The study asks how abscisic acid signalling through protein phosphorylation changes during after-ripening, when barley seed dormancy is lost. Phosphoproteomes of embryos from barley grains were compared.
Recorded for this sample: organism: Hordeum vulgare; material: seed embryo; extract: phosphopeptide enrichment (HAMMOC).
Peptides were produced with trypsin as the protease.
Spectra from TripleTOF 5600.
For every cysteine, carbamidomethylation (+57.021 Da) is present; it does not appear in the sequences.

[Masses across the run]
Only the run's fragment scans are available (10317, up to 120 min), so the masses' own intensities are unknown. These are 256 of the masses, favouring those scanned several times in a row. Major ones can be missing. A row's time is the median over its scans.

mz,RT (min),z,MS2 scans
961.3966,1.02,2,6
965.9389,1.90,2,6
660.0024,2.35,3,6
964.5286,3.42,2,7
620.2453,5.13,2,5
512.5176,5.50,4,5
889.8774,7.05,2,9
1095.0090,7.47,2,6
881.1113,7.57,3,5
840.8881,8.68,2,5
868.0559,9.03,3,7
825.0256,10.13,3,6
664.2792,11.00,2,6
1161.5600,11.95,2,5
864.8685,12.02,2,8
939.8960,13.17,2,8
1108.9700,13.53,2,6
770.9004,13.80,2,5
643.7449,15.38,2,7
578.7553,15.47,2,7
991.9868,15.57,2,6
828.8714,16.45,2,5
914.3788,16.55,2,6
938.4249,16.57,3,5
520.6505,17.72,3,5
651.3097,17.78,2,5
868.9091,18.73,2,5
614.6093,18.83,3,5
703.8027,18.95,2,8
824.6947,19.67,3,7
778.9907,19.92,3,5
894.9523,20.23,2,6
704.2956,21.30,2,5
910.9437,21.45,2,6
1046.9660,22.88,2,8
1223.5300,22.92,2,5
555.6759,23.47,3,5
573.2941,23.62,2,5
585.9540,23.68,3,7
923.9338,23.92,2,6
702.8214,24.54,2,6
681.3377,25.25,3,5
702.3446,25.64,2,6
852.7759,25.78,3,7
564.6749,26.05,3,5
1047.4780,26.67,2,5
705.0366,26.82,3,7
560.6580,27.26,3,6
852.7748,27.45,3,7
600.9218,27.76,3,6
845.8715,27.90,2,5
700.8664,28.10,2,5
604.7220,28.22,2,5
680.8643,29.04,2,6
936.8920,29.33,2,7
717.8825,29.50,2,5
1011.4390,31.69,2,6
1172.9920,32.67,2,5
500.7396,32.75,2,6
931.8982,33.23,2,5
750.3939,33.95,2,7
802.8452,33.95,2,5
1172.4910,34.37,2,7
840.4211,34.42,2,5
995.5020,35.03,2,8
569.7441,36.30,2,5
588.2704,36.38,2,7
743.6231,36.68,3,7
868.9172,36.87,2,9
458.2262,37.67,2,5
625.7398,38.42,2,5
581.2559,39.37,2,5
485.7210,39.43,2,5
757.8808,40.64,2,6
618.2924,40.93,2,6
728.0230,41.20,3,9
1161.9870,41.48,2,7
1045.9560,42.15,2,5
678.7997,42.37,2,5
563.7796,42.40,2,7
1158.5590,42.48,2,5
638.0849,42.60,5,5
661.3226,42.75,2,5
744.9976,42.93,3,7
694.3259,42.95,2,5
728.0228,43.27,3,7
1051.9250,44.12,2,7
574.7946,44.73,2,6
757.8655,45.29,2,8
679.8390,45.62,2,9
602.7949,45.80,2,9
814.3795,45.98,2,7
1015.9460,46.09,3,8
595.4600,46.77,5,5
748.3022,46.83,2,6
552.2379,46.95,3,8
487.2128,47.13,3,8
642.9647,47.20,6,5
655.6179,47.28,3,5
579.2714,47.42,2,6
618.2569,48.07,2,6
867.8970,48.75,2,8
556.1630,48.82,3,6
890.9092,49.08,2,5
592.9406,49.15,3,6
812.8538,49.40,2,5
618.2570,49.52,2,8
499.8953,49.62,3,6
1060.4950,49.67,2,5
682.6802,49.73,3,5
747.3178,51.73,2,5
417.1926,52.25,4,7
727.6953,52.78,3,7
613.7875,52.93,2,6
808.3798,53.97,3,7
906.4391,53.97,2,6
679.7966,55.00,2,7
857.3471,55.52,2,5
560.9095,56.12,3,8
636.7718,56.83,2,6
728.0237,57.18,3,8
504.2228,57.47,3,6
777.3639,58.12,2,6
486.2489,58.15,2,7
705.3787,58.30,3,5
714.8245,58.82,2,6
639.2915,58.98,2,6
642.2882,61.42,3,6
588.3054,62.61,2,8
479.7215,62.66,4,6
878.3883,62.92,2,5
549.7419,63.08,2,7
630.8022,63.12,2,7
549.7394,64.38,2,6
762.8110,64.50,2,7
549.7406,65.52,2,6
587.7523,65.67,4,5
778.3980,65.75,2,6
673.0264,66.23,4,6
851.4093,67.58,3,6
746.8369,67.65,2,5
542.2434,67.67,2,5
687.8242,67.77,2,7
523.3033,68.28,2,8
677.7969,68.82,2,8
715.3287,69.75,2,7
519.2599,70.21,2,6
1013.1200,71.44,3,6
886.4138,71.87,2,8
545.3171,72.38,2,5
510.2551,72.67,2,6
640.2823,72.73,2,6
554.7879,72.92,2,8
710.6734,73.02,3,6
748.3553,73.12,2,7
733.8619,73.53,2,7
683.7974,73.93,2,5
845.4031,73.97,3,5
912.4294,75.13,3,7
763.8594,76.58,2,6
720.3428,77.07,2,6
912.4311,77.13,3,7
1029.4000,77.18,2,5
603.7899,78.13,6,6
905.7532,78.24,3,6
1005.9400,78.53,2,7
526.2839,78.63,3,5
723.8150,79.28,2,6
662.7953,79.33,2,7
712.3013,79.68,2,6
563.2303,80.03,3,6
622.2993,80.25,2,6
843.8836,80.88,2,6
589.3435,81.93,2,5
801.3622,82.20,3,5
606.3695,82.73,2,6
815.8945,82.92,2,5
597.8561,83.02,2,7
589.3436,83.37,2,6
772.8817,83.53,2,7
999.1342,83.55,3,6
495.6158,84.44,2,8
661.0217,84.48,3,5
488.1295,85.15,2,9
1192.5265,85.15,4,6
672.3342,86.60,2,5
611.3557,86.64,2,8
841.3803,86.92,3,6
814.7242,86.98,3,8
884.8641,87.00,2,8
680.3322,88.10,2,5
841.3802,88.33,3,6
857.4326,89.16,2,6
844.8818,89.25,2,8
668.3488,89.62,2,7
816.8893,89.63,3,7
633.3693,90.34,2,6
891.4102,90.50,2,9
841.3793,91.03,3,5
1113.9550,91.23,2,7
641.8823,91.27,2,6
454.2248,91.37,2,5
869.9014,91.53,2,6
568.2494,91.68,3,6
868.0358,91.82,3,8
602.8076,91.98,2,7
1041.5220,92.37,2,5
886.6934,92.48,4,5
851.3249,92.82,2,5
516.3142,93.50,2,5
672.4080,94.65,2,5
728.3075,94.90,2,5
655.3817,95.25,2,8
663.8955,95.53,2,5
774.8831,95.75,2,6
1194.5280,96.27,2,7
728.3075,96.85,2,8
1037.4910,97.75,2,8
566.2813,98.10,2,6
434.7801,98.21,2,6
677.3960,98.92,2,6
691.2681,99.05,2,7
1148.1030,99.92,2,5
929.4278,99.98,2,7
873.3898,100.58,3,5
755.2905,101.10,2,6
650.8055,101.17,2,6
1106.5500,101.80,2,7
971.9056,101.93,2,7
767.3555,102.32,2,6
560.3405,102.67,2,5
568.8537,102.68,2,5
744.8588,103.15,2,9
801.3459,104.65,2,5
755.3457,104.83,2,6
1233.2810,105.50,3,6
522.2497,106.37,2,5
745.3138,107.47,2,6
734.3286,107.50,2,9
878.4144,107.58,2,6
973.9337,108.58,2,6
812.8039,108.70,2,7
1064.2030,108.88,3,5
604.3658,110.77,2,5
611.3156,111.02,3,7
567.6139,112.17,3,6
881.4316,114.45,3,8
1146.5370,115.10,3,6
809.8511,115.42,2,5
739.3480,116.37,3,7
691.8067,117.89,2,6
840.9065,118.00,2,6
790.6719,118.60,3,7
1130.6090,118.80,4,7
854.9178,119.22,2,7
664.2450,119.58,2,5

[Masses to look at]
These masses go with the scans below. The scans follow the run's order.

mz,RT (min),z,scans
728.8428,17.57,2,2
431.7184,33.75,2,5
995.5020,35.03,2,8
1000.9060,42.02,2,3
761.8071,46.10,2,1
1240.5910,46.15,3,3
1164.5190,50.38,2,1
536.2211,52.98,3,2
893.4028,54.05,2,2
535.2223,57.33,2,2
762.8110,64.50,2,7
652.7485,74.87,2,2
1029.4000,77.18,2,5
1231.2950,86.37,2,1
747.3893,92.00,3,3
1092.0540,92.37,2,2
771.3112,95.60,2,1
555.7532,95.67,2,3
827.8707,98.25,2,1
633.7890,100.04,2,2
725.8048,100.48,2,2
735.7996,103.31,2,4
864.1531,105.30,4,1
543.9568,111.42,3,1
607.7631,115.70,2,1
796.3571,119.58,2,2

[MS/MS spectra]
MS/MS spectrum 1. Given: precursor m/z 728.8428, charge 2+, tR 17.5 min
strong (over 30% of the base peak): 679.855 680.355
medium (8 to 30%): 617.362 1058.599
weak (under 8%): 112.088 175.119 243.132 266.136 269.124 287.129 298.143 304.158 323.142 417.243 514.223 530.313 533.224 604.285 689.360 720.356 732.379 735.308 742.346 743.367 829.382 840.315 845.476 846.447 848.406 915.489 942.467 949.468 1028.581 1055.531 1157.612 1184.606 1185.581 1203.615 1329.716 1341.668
Sequence: S[Phospho]SGSGRLDSLIER
How sure: 45%
Also possible: SSGS[Phospho]GRLDSLIER 40%; SS[Phospho]GSGRLDSLIER 15%
Fragment annotation under the best match: 112.088 = imm R-NH3; 175.119 = y(1); 304.158 = y(2); 417.243 = y(3); 617.362 = y(5); 679.855 = parent-H3PO4 2+; 732.379 = y(6); 742.346 = b(8)-H3PO4; 829.382 = b(9)-H3PO4; 840.315 = b(8); 845.476 = y(7); 942.467 = b(10)-H3PO4; 1055.531 = b(11)-H3PO4; 1058.599 = y(9); 1184.606 = b(12)-H3PO4

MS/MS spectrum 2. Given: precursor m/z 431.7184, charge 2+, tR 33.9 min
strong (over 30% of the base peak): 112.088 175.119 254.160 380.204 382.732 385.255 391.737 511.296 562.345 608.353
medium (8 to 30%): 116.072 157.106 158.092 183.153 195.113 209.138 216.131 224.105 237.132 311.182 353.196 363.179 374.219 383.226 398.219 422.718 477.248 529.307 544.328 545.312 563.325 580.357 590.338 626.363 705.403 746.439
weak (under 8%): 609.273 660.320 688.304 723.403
Sequence: RPGS[Phospho]PIR
How sure: 90%
Fragment annotation: 112.088 = imm R-NH3; 157.106 = y(1)-H2O; 158.092 = y(1)-NH3; 175.119 = y(1); 237.132 = b(2)-NH3; 254.160 = b(2); 311.182 = b(3); 380.204 = b(4)-H3PO4; 382.732 = parent-H3PO4 2+; 385.255 = y(3); 511.296 = y(5)-H3PO4; 590.338 = b(6)-H3PO4; 608.353 = y(6)-H3PO4; 609.273 = y(5)

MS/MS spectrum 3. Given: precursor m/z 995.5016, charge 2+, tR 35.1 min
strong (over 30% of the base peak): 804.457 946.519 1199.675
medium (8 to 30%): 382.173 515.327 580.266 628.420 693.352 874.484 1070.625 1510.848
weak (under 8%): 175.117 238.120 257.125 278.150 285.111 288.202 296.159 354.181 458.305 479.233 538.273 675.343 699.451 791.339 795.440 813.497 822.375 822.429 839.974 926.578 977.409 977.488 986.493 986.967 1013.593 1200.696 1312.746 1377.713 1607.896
Sequence: SGS[Phospho]APPTIEGSLNAIGGLLR
How sure: 70%
Also possible: S[Phospho]GSAPPTIEGSLNAIGGLLR 30%
Fragment annotation under the best match: 175.117 = y(1); 278.150 = int(PPT-H2O); 288.202 = y(2); 296.159 = int(PPT); 382.173 = b(5)-H3PO4; 458.305 = y(4); 479.233 = b(6)-H3PO4; 515.327 = y(5); 580.266 = b(7)-H3PO4; 628.420 = y(6); 693.352 = b(8)-H3PO4; 699.451 = y(7); 791.339 = b(8); 795.440 = y(16)-H2O 2+; 804.457 = y(16) 2+; 813.497 = y(8); 839.974 = y(17) 2+; 874.484 = y(18)-H3PO4 2+; 926.578 = y(9); 946.519 = parent-H3PO4 2+; 977.409 = b(10); 986.493 = parent-H2O 2+; 1013.593 = y(10); 1070.625 = y(11); 1199.675 = y(12); 1312.746 = y(13); 1377.713 = b(15)-H3PO4; 1510.848 = y(15); 1607.896 = y(16)

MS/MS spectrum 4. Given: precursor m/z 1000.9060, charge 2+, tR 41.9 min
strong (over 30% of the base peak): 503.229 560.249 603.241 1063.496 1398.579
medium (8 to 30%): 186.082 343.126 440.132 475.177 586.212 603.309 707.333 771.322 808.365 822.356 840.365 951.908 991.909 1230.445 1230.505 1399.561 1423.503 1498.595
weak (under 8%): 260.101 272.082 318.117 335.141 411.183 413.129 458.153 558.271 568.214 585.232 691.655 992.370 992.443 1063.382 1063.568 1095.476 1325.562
Sequence: DSSANQPAS[Phospho]PGTTFGPAGQM
How sure: 90%
Fragment annotation: 318.117 = y(3)-NH3; 335.141 = y(3); 343.126 = b(4)-H2O; 458.153 = b(5)-NH3; 475.177 = b(5); 503.229 = y(5); 560.249 = y(6); 585.232 = b(6)-H2O; 586.212 = b(6)-NH3; 603.241 = b(6); 771.322 = b(8); 808.365 = y(8); 951.908 = parent-H3PO4 2+; 991.909 = parent-H2O 2+; 1063.496 = y(11); 1095.476 = b(12)-H3PO4; 1230.505 = y(12); 1398.579 = y(14); 1498.595 = b(15)

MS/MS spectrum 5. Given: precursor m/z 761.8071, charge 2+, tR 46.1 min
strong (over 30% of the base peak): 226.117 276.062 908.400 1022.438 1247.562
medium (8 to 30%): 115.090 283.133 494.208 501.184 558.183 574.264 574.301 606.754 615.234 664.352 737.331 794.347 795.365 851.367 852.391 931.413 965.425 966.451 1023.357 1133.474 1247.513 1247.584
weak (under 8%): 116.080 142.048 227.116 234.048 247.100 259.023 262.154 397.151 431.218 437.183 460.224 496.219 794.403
Sequence: DCPQGGGGGYGGGGGGGR
How sure: 99%
Fragment annotation: 226.117 = int(PQ); 276.062 = b(2); 460.224 = y(6); 501.184 = b(4); 574.264 = y(8); 737.331 = y(9); 794.347 = y(10); 851.367 = y(11); 908.400 = y(12); 965.425 = y(13); 1022.438 = y(14); 1133.474 = y(15)-NH3; 1247.562 = y(16)

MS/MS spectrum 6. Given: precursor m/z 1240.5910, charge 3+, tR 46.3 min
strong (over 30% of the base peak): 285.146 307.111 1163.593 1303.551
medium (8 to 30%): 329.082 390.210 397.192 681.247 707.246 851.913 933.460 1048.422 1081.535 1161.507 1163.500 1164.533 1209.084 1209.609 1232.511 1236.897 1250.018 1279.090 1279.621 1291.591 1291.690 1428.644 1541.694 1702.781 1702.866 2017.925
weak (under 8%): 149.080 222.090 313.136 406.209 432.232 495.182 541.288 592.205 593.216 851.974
Sequence: GGGRS[Phospho]PDNQVLAAGPTPAGAYPSGAVQPSGGYAAAVGGTR
How sure: 90%
Fragment annotation: 390.210 = y(4); 397.192 = b(5)-H3PO4; 707.246 = b(7); 851.913 = y(19) 2+; 933.460 = y(20) 2+; 1048.422 = b(10); 1081.535 = y(24) 2+; 1161.507 = b(11); 1163.593 = y(13); 1209.084 = y(27) 2+; 1279.090 = b(27) 2+; 1541.694 = b(16)-NH3; 1702.866 = y(19); 2017.925 = b(21)

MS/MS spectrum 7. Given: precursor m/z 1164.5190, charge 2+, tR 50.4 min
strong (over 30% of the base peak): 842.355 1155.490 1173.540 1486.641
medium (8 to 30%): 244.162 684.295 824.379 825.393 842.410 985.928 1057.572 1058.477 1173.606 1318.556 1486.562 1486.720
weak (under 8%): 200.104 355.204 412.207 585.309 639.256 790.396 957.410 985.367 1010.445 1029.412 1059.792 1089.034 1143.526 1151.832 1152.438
Sequence: AQASPSGGWPAYPTSPAAY[Phospho]GSPK
How sure: 40%
Also possible: AQASPSGGWPAYPTS[Phospho]PAAYGSPK 25%; AQASPSGGWPAYPTSPAAYGS[Phospho]PK 20%
Fragment annotation under the best match: 200.104 = b(2); 244.162 = y(2); 639.256 = b(8)-NH3; 824.379 = b(9)-H2O; 842.355 = b(9); 957.410 = y(9); 985.928 = y(19) 2+; 1010.445 = b(11); 1155.490 = y(11); 1173.540 = b(12); 1318.556 = y(12); 1486.641 = y(14)

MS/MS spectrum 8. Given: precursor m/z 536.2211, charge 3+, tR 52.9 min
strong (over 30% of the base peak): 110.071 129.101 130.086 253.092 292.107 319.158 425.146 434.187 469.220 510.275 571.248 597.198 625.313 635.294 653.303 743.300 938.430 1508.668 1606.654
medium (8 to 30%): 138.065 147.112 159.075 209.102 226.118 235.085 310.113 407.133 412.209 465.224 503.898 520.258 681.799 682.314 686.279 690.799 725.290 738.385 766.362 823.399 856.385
Sequence: DAS[Phospho]RGPSLGDHDGDK
How sure: 85%
Also possible: DASRGPS[Phospho]LGDHDGDK 10%
Fragment annotation under the best match: 110.071 = imm H; 129.101 = y(1)-H2O; 130.086 = y(1)-NH3; 147.112 = y(1); 159.075 = a(2); 253.092 = int(DH); 310.113 = int(GDH); 319.158 = y(3); 412.209 = b(9)-H3PO4 2+; 425.146 = int(GDHD); 434.187 = y(4); 469.220 = b(5)-H3PO4; 571.248 = y(5); 653.303 = b(7)-H3PO4; 681.799 = b(14)-H3PO4 2+; 686.279 = y(6); 725.290 = y(7)-H2O; 743.300 = y(7); 823.399 = b(9)-H3PO4; 856.385 = y(8); 938.430 = b(10)-H3PO4; 1606.654 = parent

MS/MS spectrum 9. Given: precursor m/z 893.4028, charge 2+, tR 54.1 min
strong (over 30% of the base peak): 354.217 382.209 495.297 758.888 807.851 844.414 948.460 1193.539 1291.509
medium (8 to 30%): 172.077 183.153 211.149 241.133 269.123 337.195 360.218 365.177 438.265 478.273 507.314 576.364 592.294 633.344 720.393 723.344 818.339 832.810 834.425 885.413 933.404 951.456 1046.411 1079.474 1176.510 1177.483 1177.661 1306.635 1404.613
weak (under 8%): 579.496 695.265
Sequence: GNPLINMNNSGS[Phospho]FNVK
How sure: 75%
Also possible: GNPLINMNNS[Phospho]GSFNVK 20%
Fragment annotation under the best match: 241.133 = a(3); 269.123 = b(3); 360.218 = y(3); 365.177 = b(4)-NH3; 382.209 = b(4); 478.273 = b(5)-NH3; 495.297 = b(5); 633.344 = y(6)-H3PO4; 723.344 = b(7)-NH3; 758.888 = y(14)-H3PO4 2+; 818.339 = y(7); 834.425 = y(8)-H3PO4; 844.414 = parent-H3PO4 2+; 948.460 = y(9)-H3PO4; 1046.411 = y(9); 1079.474 = y(10)-H3PO4; 1177.483 = y(10); 1193.539 = y(11)-H3PO4; 1291.509 = y(11); 1306.635 = y(12)-H3PO4; 1404.613 = y(12)

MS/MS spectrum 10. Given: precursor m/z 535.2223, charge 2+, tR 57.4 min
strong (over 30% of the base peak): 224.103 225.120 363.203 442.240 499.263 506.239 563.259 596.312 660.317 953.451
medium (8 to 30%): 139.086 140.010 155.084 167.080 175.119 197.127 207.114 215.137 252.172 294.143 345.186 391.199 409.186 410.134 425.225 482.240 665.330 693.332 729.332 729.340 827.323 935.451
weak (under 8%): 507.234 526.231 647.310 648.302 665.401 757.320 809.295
Sequence: ELS[Phospho]PGPSM[Oxidation]R
How sure: 99%
Fragment annotation: 175.119 = y(1); 215.137 = a(2); 225.120 = b(2)-H2O; 345.186 = y(3)-CH4SO; 409.186 = y(3); 410.134 = b(3); 442.240 = y(4)-CH4SO; 499.263 = y(5)-CH4SO; 506.239 = y(4); 563.259 = y(5); 596.312 = y(6)-CH4SO; 660.317 = y(6); 729.332 = y(7)-H3PO4; 809.295 = y(7)-H2O; 827.323 = y(7)

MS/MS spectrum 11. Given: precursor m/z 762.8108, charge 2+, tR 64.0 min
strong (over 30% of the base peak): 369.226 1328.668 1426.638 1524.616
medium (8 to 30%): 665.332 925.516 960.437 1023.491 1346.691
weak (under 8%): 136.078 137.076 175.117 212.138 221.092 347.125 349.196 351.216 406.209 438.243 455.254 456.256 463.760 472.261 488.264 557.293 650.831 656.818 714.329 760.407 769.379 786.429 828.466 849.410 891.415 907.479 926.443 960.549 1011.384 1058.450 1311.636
Sequence: GYGGS[Phospho]PPHRS[Phospho]PPR
How sure: 98%
Fragment annotation: 136.078 = imm Y; 175.117 = y(1); 221.092 = b(2); 351.216 = y(3)-H2O; 369.226 = y(3); 438.243 = y(4)-H3PO4; 828.466 = y(7)-H3PO4; 891.415 = b(9)-H3PO4; 925.516 = y(8)-H3PO4; 926.443 = y(7); 1023.491 = y(8); 1524.616 = parent

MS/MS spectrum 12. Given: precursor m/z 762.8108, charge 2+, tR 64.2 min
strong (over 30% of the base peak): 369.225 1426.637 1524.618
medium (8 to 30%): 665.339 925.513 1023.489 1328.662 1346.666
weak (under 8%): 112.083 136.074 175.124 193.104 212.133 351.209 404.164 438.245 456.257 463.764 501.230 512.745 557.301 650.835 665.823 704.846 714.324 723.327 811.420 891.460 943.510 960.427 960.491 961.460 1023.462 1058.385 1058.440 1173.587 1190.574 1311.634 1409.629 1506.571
Sequence: GYGGS[Phospho]PPHRS[Phospho]PPR
How sure: 85%
Also possible: GY[Phospho]GGSPPHRS[Phospho]PPR 5%
Fragment annotation under the best match: 136.074 = imm Y; 369.225 = y(3); 404.164 = b(5)-H3PO4; 438.245 = y(4)-H3PO4; 925.513 = y(8)-H3PO4; 1023.489 = y(8); 1058.440 = b(10)-H3PO4; 1524.618 = parent

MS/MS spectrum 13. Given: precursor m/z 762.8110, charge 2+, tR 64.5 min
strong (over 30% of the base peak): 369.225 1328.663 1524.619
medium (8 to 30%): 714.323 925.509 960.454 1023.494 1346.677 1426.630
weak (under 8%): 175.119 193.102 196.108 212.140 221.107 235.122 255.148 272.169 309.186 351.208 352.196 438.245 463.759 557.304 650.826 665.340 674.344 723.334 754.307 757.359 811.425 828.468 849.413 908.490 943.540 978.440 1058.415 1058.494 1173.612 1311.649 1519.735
Same precursor as scan 11. Recurring here: scan 11's y(1), y(3) and y(8).
Sequence: GYGGS[Phospho]PPHRS[Phospho]PPR
How sure: 75%
Also possible: GY[Phospho]GGSPPHRS[Phospho]PPR 25%
Fragment annotation under the best match: 175.119 = y(1); 255.148 = y(2)-NH3; 272.169 = y(2); 352.196 = y(3)-NH3; 369.225 = y(3); 438.245 = y(4)-H3PO4; 754.307 = parent-NH3 2+; 828.468 = y(7)-H3PO4; 925.509 = y(8)-H3PO4; 1023.494 = y(8); 1058.415 = b(10)-H3PO4; 1524.619 = parent

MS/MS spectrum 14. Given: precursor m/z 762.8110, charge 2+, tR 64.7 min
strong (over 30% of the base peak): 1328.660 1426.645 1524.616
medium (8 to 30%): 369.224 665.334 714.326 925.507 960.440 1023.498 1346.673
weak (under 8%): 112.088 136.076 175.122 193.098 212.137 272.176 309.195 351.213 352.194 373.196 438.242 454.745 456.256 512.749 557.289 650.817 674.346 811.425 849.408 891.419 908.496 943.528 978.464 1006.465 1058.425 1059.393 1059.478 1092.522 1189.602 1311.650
Same precursor as scan 11. Shared peaks include that scan's y(1), y(3) and y(8).
Sequence: GYGGS[Phospho]PPHRS[Phospho]PPR
How sure: 98%
Fragment annotation: 112.088 = imm R-NH3; 136.076 = imm Y; 175.122 = y(1); 193.098 = a(2); 272.176 = y(2); 351.213 = y(3)-H2O; 352.194 = y(3)-NH3; 369.224 = y(3); 438.242 = y(4)-H3PO4; 891.419 = b(9)-H3PO4; 925.507 = y(8)-H3PO4; 1006.465 = y(8)-NH3; 1023.498 = y(8); 1058.425 = b(10)-H3PO4; 1092.522 = y(9)-H3PO4; 1524.616 = parent

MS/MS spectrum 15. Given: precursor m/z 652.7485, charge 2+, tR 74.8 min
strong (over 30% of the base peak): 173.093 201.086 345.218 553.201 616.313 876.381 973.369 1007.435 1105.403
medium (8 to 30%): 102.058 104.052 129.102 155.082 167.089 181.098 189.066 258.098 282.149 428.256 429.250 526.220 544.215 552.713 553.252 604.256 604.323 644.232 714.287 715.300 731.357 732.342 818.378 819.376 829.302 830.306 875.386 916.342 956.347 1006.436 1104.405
Sequence: AEMGSDGMT[Phospho]PTK
How sure: 95%
Fragment annotation: 104.052 = imm M; 129.102 = y(1)-H2O; 173.093 = a(2); 201.086 = b(2); 345.218 = y(3); 428.256 = y(4)-H3PO4; 526.220 = y(4); 552.713 = y(10) 2+; 616.313 = y(6)-H3PO4; 644.232 = parent-NH3 2+; 714.287 = y(6); 818.378 = y(8)-H3PO4; 829.302 = y(7); 875.386 = y(9)-H3PO4; 916.342 = y(8); 956.347 = y(9)-NH3; 973.369 = y(9); 1006.436 = y(10)-H3PO4; 1104.405 = y(10)

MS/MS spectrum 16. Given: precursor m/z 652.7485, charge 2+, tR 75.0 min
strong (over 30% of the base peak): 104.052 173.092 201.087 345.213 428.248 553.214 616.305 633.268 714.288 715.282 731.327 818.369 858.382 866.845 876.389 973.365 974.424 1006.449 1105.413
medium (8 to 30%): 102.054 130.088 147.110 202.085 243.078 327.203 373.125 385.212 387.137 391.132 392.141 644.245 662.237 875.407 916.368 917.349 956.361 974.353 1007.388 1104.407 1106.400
The same precursor as scan 15 and at about the same time. The peaks in common include that scan's b(2), y(3), y(6), y(9) and y(10).
Sequence: AEMGSDGMT[Phospho]PTK
How sure: 98%
Fragment annotation: 102.054 = imm E; 104.052 = imm M; 130.088 = y(1)-NH3; 147.110 = y(1); 173.092 = a(2); 201.087 = b(2); 327.203 = y(3)-H2O; 345.213 = y(3); 428.248 = y(4)-H3PO4; 616.305 = y(6)-H3PO4; 714.288 = y(6); 731.327 = y(7)-H3PO4; 818.369 = y(8)-H3PO4; 973.365 = y(9); 1104.407 = y(10)

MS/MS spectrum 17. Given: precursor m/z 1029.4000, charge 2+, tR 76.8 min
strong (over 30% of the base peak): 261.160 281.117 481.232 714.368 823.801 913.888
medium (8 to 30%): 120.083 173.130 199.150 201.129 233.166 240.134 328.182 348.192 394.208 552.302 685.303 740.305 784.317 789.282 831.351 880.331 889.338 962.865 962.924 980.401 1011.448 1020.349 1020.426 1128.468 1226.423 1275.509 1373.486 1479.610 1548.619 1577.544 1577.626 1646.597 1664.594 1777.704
Sequence: VVEKEES[Phospho]DDDM[Oxidation]GFSLFD
How sure: 99%
Fragment annotation: 120.083 = imm F; 261.160 = int(LF); 281.117 = y(2); 328.182 = b(3); 348.192 = int(FSL); 481.232 = y(4); 685.303 = y(6); 714.368 = b(6); 740.305 = b(13)-H3PO4 2+; 789.282 = b(13) 2+; 823.801 = b(14)-H2O 2+; 880.331 = b(15)-H2O 2+; 889.338 = b(15) 2+; 913.888 = b(16)-H3PO4 2+; 962.865 = b(16) 2+; 980.401 = parent-H3PO4 2+; 1128.468 = b(10)-H3PO4; 1226.423 = b(10); 1275.509 = b(11)-H3PO4; 1373.486 = b(11); 1479.610 = b(13)-H3PO4; 1577.544 = b(13); 1646.597 = b(14)-H2O; 1664.594 = b(14); 1777.704 = b(15)

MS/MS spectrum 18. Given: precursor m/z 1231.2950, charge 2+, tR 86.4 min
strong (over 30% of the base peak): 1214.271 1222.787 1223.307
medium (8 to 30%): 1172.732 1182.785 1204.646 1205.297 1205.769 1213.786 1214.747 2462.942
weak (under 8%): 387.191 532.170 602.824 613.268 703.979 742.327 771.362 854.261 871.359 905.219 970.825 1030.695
Sequence: no confident match

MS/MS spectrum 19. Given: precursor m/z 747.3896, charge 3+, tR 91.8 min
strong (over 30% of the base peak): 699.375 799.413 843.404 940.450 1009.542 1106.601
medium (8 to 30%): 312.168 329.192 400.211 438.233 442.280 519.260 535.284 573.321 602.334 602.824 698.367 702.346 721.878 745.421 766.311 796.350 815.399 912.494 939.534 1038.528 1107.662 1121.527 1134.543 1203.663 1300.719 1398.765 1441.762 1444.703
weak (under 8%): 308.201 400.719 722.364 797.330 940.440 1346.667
Sequence: KEPT[Phospho]PPLPPPPPLPEMIPGR
How sure: 99%
Fragment annotation: 312.168 = y(3)-NH3; 329.192 = y(3); 400.211 = y(7) 2+; 438.233 = b(4)-H3PO4; 442.280 = y(4); 519.260 = b(9) 2+; 535.284 = b(5)-H3PO4; 573.321 = y(5); 602.334 = y(11) 2+; 699.375 = y(13) 2+; 745.421 = b(7)-H3PO4; 799.413 = y(7); 843.404 = b(7); 912.494 = y(8); 939.534 = b(9)-H3PO4; 940.450 = b(8); 1009.542 = y(9); 1106.601 = y(10); 1134.543 = b(10); 1203.663 = y(11); 1300.719 = y(12); 1441.762 = b(13)

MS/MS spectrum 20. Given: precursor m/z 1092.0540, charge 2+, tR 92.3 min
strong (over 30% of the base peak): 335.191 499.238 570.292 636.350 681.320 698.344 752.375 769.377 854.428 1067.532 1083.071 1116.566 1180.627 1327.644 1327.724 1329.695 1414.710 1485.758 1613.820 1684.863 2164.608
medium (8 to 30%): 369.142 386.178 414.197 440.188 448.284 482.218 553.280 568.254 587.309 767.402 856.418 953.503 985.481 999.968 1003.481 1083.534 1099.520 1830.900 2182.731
Sequence: AIANEAQASFINVSMSTITSK
How sure: 99%
Fragment annotation: 335.191 = y(3); 448.284 = y(4); 482.218 = b(5)-NH3; 570.292 = b(6); 636.350 = y(6); 681.320 = b(7)-NH3; 698.344 = b(7); 767.402 = y(7); 769.377 = b(8); 854.428 = y(8); 856.418 = b(9); 953.503 = y(9); 985.481 = b(10)-H2O; 1003.481 = b(10); 1067.532 = y(10); 1083.534 = parent-NH3 2+; 1099.520 = b(11)-NH3; 1116.566 = b(11); 1180.627 = y(11); 1329.695 = b(13); 1414.710 = y(13); 1485.758 = y(14); 1613.820 = y(15); 1684.863 = y(16); 1830.900 = b(18)-H2O

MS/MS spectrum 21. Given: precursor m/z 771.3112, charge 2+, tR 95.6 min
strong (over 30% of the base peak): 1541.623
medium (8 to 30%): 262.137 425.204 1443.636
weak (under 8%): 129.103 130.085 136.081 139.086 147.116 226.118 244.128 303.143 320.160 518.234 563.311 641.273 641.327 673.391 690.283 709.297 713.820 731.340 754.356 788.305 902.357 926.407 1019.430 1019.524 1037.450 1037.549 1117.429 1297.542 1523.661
Sequence: YRS[Phospho]EGDITDYDK
How sure: 99%
Fragment annotation: 129.103 = y(1)-H2O; 130.085 = y(1)-NH3; 147.116 = y(1); 244.128 = y(2)-H2O; 262.137 = y(2); 303.143 = b(2)-NH3; 425.204 = y(3); 518.234 = b(4)-H3PO4; 641.273 = y(5); 690.283 = b(6)-H3PO4; 754.356 = y(6); 926.407 = y(8); 1019.430 = b(9)-H3PO4; 1037.450 = y(9)-H2O; 1117.429 = b(9); 1297.542 = b(11)-H3PO4

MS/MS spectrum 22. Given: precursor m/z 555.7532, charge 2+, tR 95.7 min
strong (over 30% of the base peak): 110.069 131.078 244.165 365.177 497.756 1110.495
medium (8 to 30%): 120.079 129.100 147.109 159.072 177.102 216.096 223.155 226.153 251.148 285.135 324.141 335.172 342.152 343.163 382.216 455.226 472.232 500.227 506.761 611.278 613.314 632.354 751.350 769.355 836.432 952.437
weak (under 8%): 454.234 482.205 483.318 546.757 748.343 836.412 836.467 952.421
Sequence: SAGFHLSS[Phospho]PK
How sure: 95%
Fragment annotation: 110.069 = imm H; 120.079 = imm F; 216.096 = b(3); 226.153 = y(2)-H2O; 244.165 = y(2); 342.152 = int(GFH); 472.232 = a(5); 500.227 = b(5); 506.761 = parent-H3PO4 2+; 546.757 = parent-H2O 2+; 611.278 = y(5); 613.314 = b(6); 748.343 = y(6); 769.355 = b(8)-H3PO4; 952.421 = y(8); 1110.495 = parent

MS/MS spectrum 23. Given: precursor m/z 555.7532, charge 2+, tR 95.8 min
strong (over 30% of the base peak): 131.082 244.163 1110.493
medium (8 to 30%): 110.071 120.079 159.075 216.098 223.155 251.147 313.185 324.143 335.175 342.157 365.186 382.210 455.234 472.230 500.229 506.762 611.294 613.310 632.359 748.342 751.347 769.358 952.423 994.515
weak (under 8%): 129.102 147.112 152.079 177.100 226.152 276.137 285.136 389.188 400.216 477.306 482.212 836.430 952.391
The same precursor as scan 22 and at about the same time. The peaks in common include scan 22's b(3), b(5), b(6), y(2), y(6) and y(8).
Sequence: SAGFHLSS[Phospho]PK
How sure: 95%
Fragment annotation: 110.071 = imm H; 120.079 = imm F; 129.102 = y(1)-H2O; 131.082 = a(2); 147.112 = y(1); 159.075 = b(2); 216.098 = b(3); 244.163 = y(2); 285.136 = int(FH); 313.185 = y(3)-H3PO4; 342.157 = int(GFH); 400.216 = y(4)-H3PO4; 472.230 = a(5); 482.212 = b(5)-H2O; 500.229 = b(5); 506.762 = parent-H3PO4 2+; 613.310 = b(6); 748.342 = y(6); 769.358 = b(8)-H3PO4; 952.423 = y(8); 1110.493 = parent

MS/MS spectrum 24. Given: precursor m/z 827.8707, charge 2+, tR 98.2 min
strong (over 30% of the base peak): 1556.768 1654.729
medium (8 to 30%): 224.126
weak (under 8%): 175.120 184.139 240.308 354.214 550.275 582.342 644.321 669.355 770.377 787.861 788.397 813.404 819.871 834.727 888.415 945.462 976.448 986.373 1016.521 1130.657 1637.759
Sequence: S[Phospho]NSRNAFESPNPVR
How sure: 55%
Also possible: SNS[Phospho]RNAFESPNPVR 30%
Fragment annotation under the best match: 175.120 = y(1); 354.214 = y(3)-NH3; 582.342 = y(5); 669.355 = y(6); 945.462 = y(8); 986.373 = b(8); 1016.521 = y(9); 1654.729 = parent

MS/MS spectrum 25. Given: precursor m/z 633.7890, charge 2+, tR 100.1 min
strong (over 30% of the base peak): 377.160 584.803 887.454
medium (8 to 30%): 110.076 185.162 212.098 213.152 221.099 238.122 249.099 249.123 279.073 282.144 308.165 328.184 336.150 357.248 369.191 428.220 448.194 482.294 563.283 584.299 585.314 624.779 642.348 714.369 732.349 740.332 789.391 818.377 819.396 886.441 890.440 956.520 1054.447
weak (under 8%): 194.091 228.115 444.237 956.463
Sequence: [Gln->pyro-Glu]-QHAGAGPRSCSR
How sure: 90%
Fragment annotation: 249.099 = b(2); 377.160 = b(4); 448.194 = b(5); 624.779 = parent-H2O 2+; 819.396 = y(7); 890.440 = y(8)

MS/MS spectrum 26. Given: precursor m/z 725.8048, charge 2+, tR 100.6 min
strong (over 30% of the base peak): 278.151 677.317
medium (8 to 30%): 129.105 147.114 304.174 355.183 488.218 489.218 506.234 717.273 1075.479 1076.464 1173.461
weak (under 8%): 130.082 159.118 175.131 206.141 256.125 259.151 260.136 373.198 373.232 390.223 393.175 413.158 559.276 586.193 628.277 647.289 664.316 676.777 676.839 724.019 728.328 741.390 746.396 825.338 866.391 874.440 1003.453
Sequence: RFSDAS[Phospho]VQSDMK
How sure: 40%
Also possible: RFS[Phospho]DASVQSDMK 30%; RFSDASVQS[Phospho]DMK 20%
Fragment annotation under the best match: 147.114 = y(1); 278.151 = y(2); 304.174 = b(2); 373.198 = b(3)-H2O; 393.175 = y(3); 413.158 = b(7)-H2O 2+; 488.218 = b(4)-H2O; 489.218 = b(4)-NH3; 506.234 = b(4); 825.338 = b(7)-H2O; 1075.479 = b(10)-H3PO4; 1173.461 = b(10)

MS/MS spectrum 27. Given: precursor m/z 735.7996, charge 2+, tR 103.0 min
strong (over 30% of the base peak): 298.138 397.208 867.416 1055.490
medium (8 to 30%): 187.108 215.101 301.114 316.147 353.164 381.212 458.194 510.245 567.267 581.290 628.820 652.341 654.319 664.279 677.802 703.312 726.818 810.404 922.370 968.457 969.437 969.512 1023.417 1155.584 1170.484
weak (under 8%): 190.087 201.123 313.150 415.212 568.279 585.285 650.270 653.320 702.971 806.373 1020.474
Sequence: DGQFTTS[Phospho]PVSHSGA
How sure: 85%
Also possible: DGQFTT[Phospho]SPVSHSGA 5%
Fragment annotation under the best match: 301.114 = b(3); 353.164 = y(4)-H2O; 458.194 = y(5); 650.270 = b(6); 654.319 = y(7); 922.370 = y(9); 1023.417 = y(10); 1170.484 = y(11)

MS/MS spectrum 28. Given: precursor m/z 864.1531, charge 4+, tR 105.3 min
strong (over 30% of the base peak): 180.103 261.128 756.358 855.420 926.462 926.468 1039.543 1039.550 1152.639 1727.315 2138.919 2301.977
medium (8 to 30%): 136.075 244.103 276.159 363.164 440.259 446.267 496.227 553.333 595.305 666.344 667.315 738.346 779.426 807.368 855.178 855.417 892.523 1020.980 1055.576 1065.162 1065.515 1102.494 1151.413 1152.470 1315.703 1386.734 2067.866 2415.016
Sequence: LM[Oxidation]PEPTAVALLYAQQQQQLM[Oxidation]HDNMGS[Phospho]GIEK
How sure: 50%
Also possible: LM[Oxidation]PEPTAVALLYAQQQQQLMHDNM[Oxidation]GS[Phospho]GIEK 40%
Fragment annotation under the best match: 136.075 = imm Y; 261.128 = b(2); 276.159 = y(2); 446.267 = y(4); 553.333 = int(PTAVAL); 667.315 = b(6)-H2O; 738.346 = b(7)-H2O; 756.358 = b(7); 855.420 = b(8); 926.468 = b(9); 1020.980 = y(18)-H3PO4 2+; 1039.550 = b(10); 1065.162 = y(28) 3+; 1102.494 = y(19)-H3PO4 2+; 1152.639 = b(11); 1315.703 = b(12); 1386.734 = b(13); 1727.315 = parent 2+; 2067.866 = y(17); 2138.919 = y(18); 2301.977 = y(19); 2415.016 = y(20)

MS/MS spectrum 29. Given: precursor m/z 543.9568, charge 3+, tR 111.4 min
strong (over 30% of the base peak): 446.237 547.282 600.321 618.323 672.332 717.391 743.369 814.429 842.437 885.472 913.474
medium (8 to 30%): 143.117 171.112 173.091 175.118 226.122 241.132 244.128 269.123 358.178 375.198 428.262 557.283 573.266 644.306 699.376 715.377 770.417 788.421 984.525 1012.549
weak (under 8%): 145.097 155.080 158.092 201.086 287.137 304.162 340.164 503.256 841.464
Sequence: VATREDAVAVATAAER
How sure: 99%
Fragment annotation: 143.117 = a(2); 145.097 = int(AT-CO); 155.080 = int(AT-H2O); 158.092 = y(1)-NH3; 171.112 = b(2); 173.091 = int(AT); 175.118 = y(1); 201.086 = int(AE); 244.128 = int(ATA); 287.137 = y(2)-NH3; 304.162 = y(2); 358.178 = y(3)-NH3; 375.198 = y(3); 428.262 = b(4); 446.237 = y(4); 547.282 = y(5); 618.323 = y(6); 672.332 = b(6); 699.376 = y(7)-H2O; 715.377 = a(7); 717.391 = y(7); 743.369 = b(7); 770.417 = y(8)-H2O; 788.421 = y(8); 842.437 = b(8); 913.474 = b(9); 1012.549 = b(10)

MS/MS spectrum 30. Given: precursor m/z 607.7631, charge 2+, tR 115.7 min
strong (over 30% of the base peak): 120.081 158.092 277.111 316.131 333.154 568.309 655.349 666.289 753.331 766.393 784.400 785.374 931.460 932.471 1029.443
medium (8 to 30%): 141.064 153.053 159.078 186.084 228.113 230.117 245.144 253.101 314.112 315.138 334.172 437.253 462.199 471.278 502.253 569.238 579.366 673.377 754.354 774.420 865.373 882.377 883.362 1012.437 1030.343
Sequence: NAFESPNLS[Phospho]R
How sure: 99%
Fragment annotation: 120.081 = imm F; 158.092 = a(2); 186.084 = b(2); 316.131 = b(3)-NH3; 333.154 = b(3); 462.199 = b(4); 568.309 = y(5)-H3PO4; 569.238 = y(4); 655.349 = y(6)-H3PO4; 666.289 = y(5); 753.331 = y(6); 784.400 = y(7)-H3PO4; 882.377 = y(7); 931.460 = y(8)-H3PO4; 1029.443 = y(8)

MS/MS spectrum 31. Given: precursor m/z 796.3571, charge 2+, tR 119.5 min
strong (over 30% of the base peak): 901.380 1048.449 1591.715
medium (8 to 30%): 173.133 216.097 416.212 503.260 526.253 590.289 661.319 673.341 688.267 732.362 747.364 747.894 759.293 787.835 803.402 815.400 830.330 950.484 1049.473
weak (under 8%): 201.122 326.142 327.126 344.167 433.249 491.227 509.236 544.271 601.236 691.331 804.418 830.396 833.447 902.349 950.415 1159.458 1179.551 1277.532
Sequence: SLNTQFAAASS[Phospho]TASR
How sure: 50%
Also possible: SLNTQFAAASST[Phospho]ASR 45%
Fragment annotation under the best match: 201.122 = b(2); 216.097 = int(NT); 416.212 = b(4); 503.260 = y(5)-H3PO4; 526.253 = b(5)-H2O; 544.271 = b(5); 590.289 = y(6)-H3PO4; 601.236 = y(5); 661.319 = y(7)-H3PO4; 673.341 = b(6)-H2O; 688.267 = y(6); 691.331 = b(6); 732.362 = y(8)-H3PO4; 747.364 = parent-H3PO4 2+; 759.293 = y(7); 787.835 = parent-NH3 2+; 803.402 = y(9)-H3PO4; 815.400 = b(8)-H2O; 830.330 = y(8); 901.380 = y(9); 950.484 = y(10)-H3PO4; 1048.449 = y(10); 1159.458 = y(11)-NH3; 1277.532 = y(12)

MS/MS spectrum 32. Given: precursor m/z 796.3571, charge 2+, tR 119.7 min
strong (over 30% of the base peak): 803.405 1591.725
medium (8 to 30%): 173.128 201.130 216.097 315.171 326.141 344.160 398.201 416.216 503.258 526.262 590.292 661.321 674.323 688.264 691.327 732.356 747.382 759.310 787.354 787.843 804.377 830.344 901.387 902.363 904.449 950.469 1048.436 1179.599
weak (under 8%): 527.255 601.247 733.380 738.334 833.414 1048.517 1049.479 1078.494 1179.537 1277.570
Sequence: SLNTQFAAASST[Phospho]ASR
How sure: 50%
Also possible: SLNTQFAAASS[Phospho]TASR 45%
Fragment annotation under the best match: 173.128 = a(2); 216.097 = int(NT); 315.171 = b(3); 344.160 = int(NTQ); 398.201 = b(4)-H2O; 416.216 = b(4); 503.258 = y(5)-H3PO4; 526.262 = b(5)-H2O; 527.255 = b(5)-NH3; 590.292 = y(6)-H3PO4; 661.321 = y(7)-H3PO4; 674.323 = b(6)-NH3; 688.264 = y(6); 732.356 = y(8)-H3PO4; 747.382 = parent-H3PO4 2+; 759.310 = y(7); 787.354 = parent-H2O 2+; 787.843 = parent-NH3 2+; 803.405 = y(9)-H3PO4; 830.344 = y(8); 833.414 = b(8); 901.387 = y(9); 904.449 = b(9); 950.469 = y(10)-H3PO4; 1048.436 = y(10); 1277.570 = y(12); 1591.725 = parent

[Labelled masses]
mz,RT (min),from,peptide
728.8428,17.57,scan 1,S[Phospho]SGSGRLDSLIER (site uncertain)
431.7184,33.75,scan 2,RPGS[Phospho]PIR
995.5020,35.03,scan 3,SGS[Phospho]APPTIEGSLNAIGGLLR (site uncertain)
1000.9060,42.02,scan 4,DSSANQPAS[Phospho]PGTTFGPAGQM
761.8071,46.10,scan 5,DCPQGGGGGYGGGGGGGR
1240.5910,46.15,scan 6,GGGRS[Phospho]PDNQVLAAGPTPAGAYPSGAVQPSGGYAAAVGGTR
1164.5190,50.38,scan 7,AQASPSGGWPAYPTSPAAY[Phospho]GSPK (site uncertain)
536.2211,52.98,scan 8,DAS[Phospho]RGPSLGDHDGDK (site uncertain)
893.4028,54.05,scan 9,GNPLINMNNSGS[Phospho]FNVK (site uncertain)
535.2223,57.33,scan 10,ELS[Phospho]PGPSM[Oxidation]R
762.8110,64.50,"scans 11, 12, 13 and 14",GYGGS[Phospho]PPHRS[Phospho]PPR
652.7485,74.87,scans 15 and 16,AEMGSDGMT[Phospho]PTK
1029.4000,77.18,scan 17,VVEKEES[Phospho]DDDM[Oxidation]GFSLFD
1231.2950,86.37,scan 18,no label
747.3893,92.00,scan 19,KEPT[Phospho]PPLPPPPPLPEMIPGR
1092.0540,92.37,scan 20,AIANEAQASFINVSMSTITSK
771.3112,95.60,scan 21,YRS[Phospho]EGDITDYDK
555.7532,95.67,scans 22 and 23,SAGFHLSS[Phospho]PK
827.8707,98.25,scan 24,S[Phospho]NSRNAFESPNPVR (site uncertain)
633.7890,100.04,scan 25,[Gln->pyro-Glu]-QHAGAGPRSCSR
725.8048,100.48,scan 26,RFSDAS[Phospho]VQSDMK (site uncertain)
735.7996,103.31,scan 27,DGQFTTS[Phospho]PVSHSGA (site uncertain)
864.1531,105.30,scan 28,LM[Oxidation]PEPTAVALLYAQQQQQLM[Oxidation]HDNMGS[Phospho]GIEK (site uncertain)
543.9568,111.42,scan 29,VATREDAVAVATAAER
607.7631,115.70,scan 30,NAFESPNLS[Phospho]R
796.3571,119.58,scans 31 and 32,SLNTQFAAASS[Phospho]TASR (site uncertain)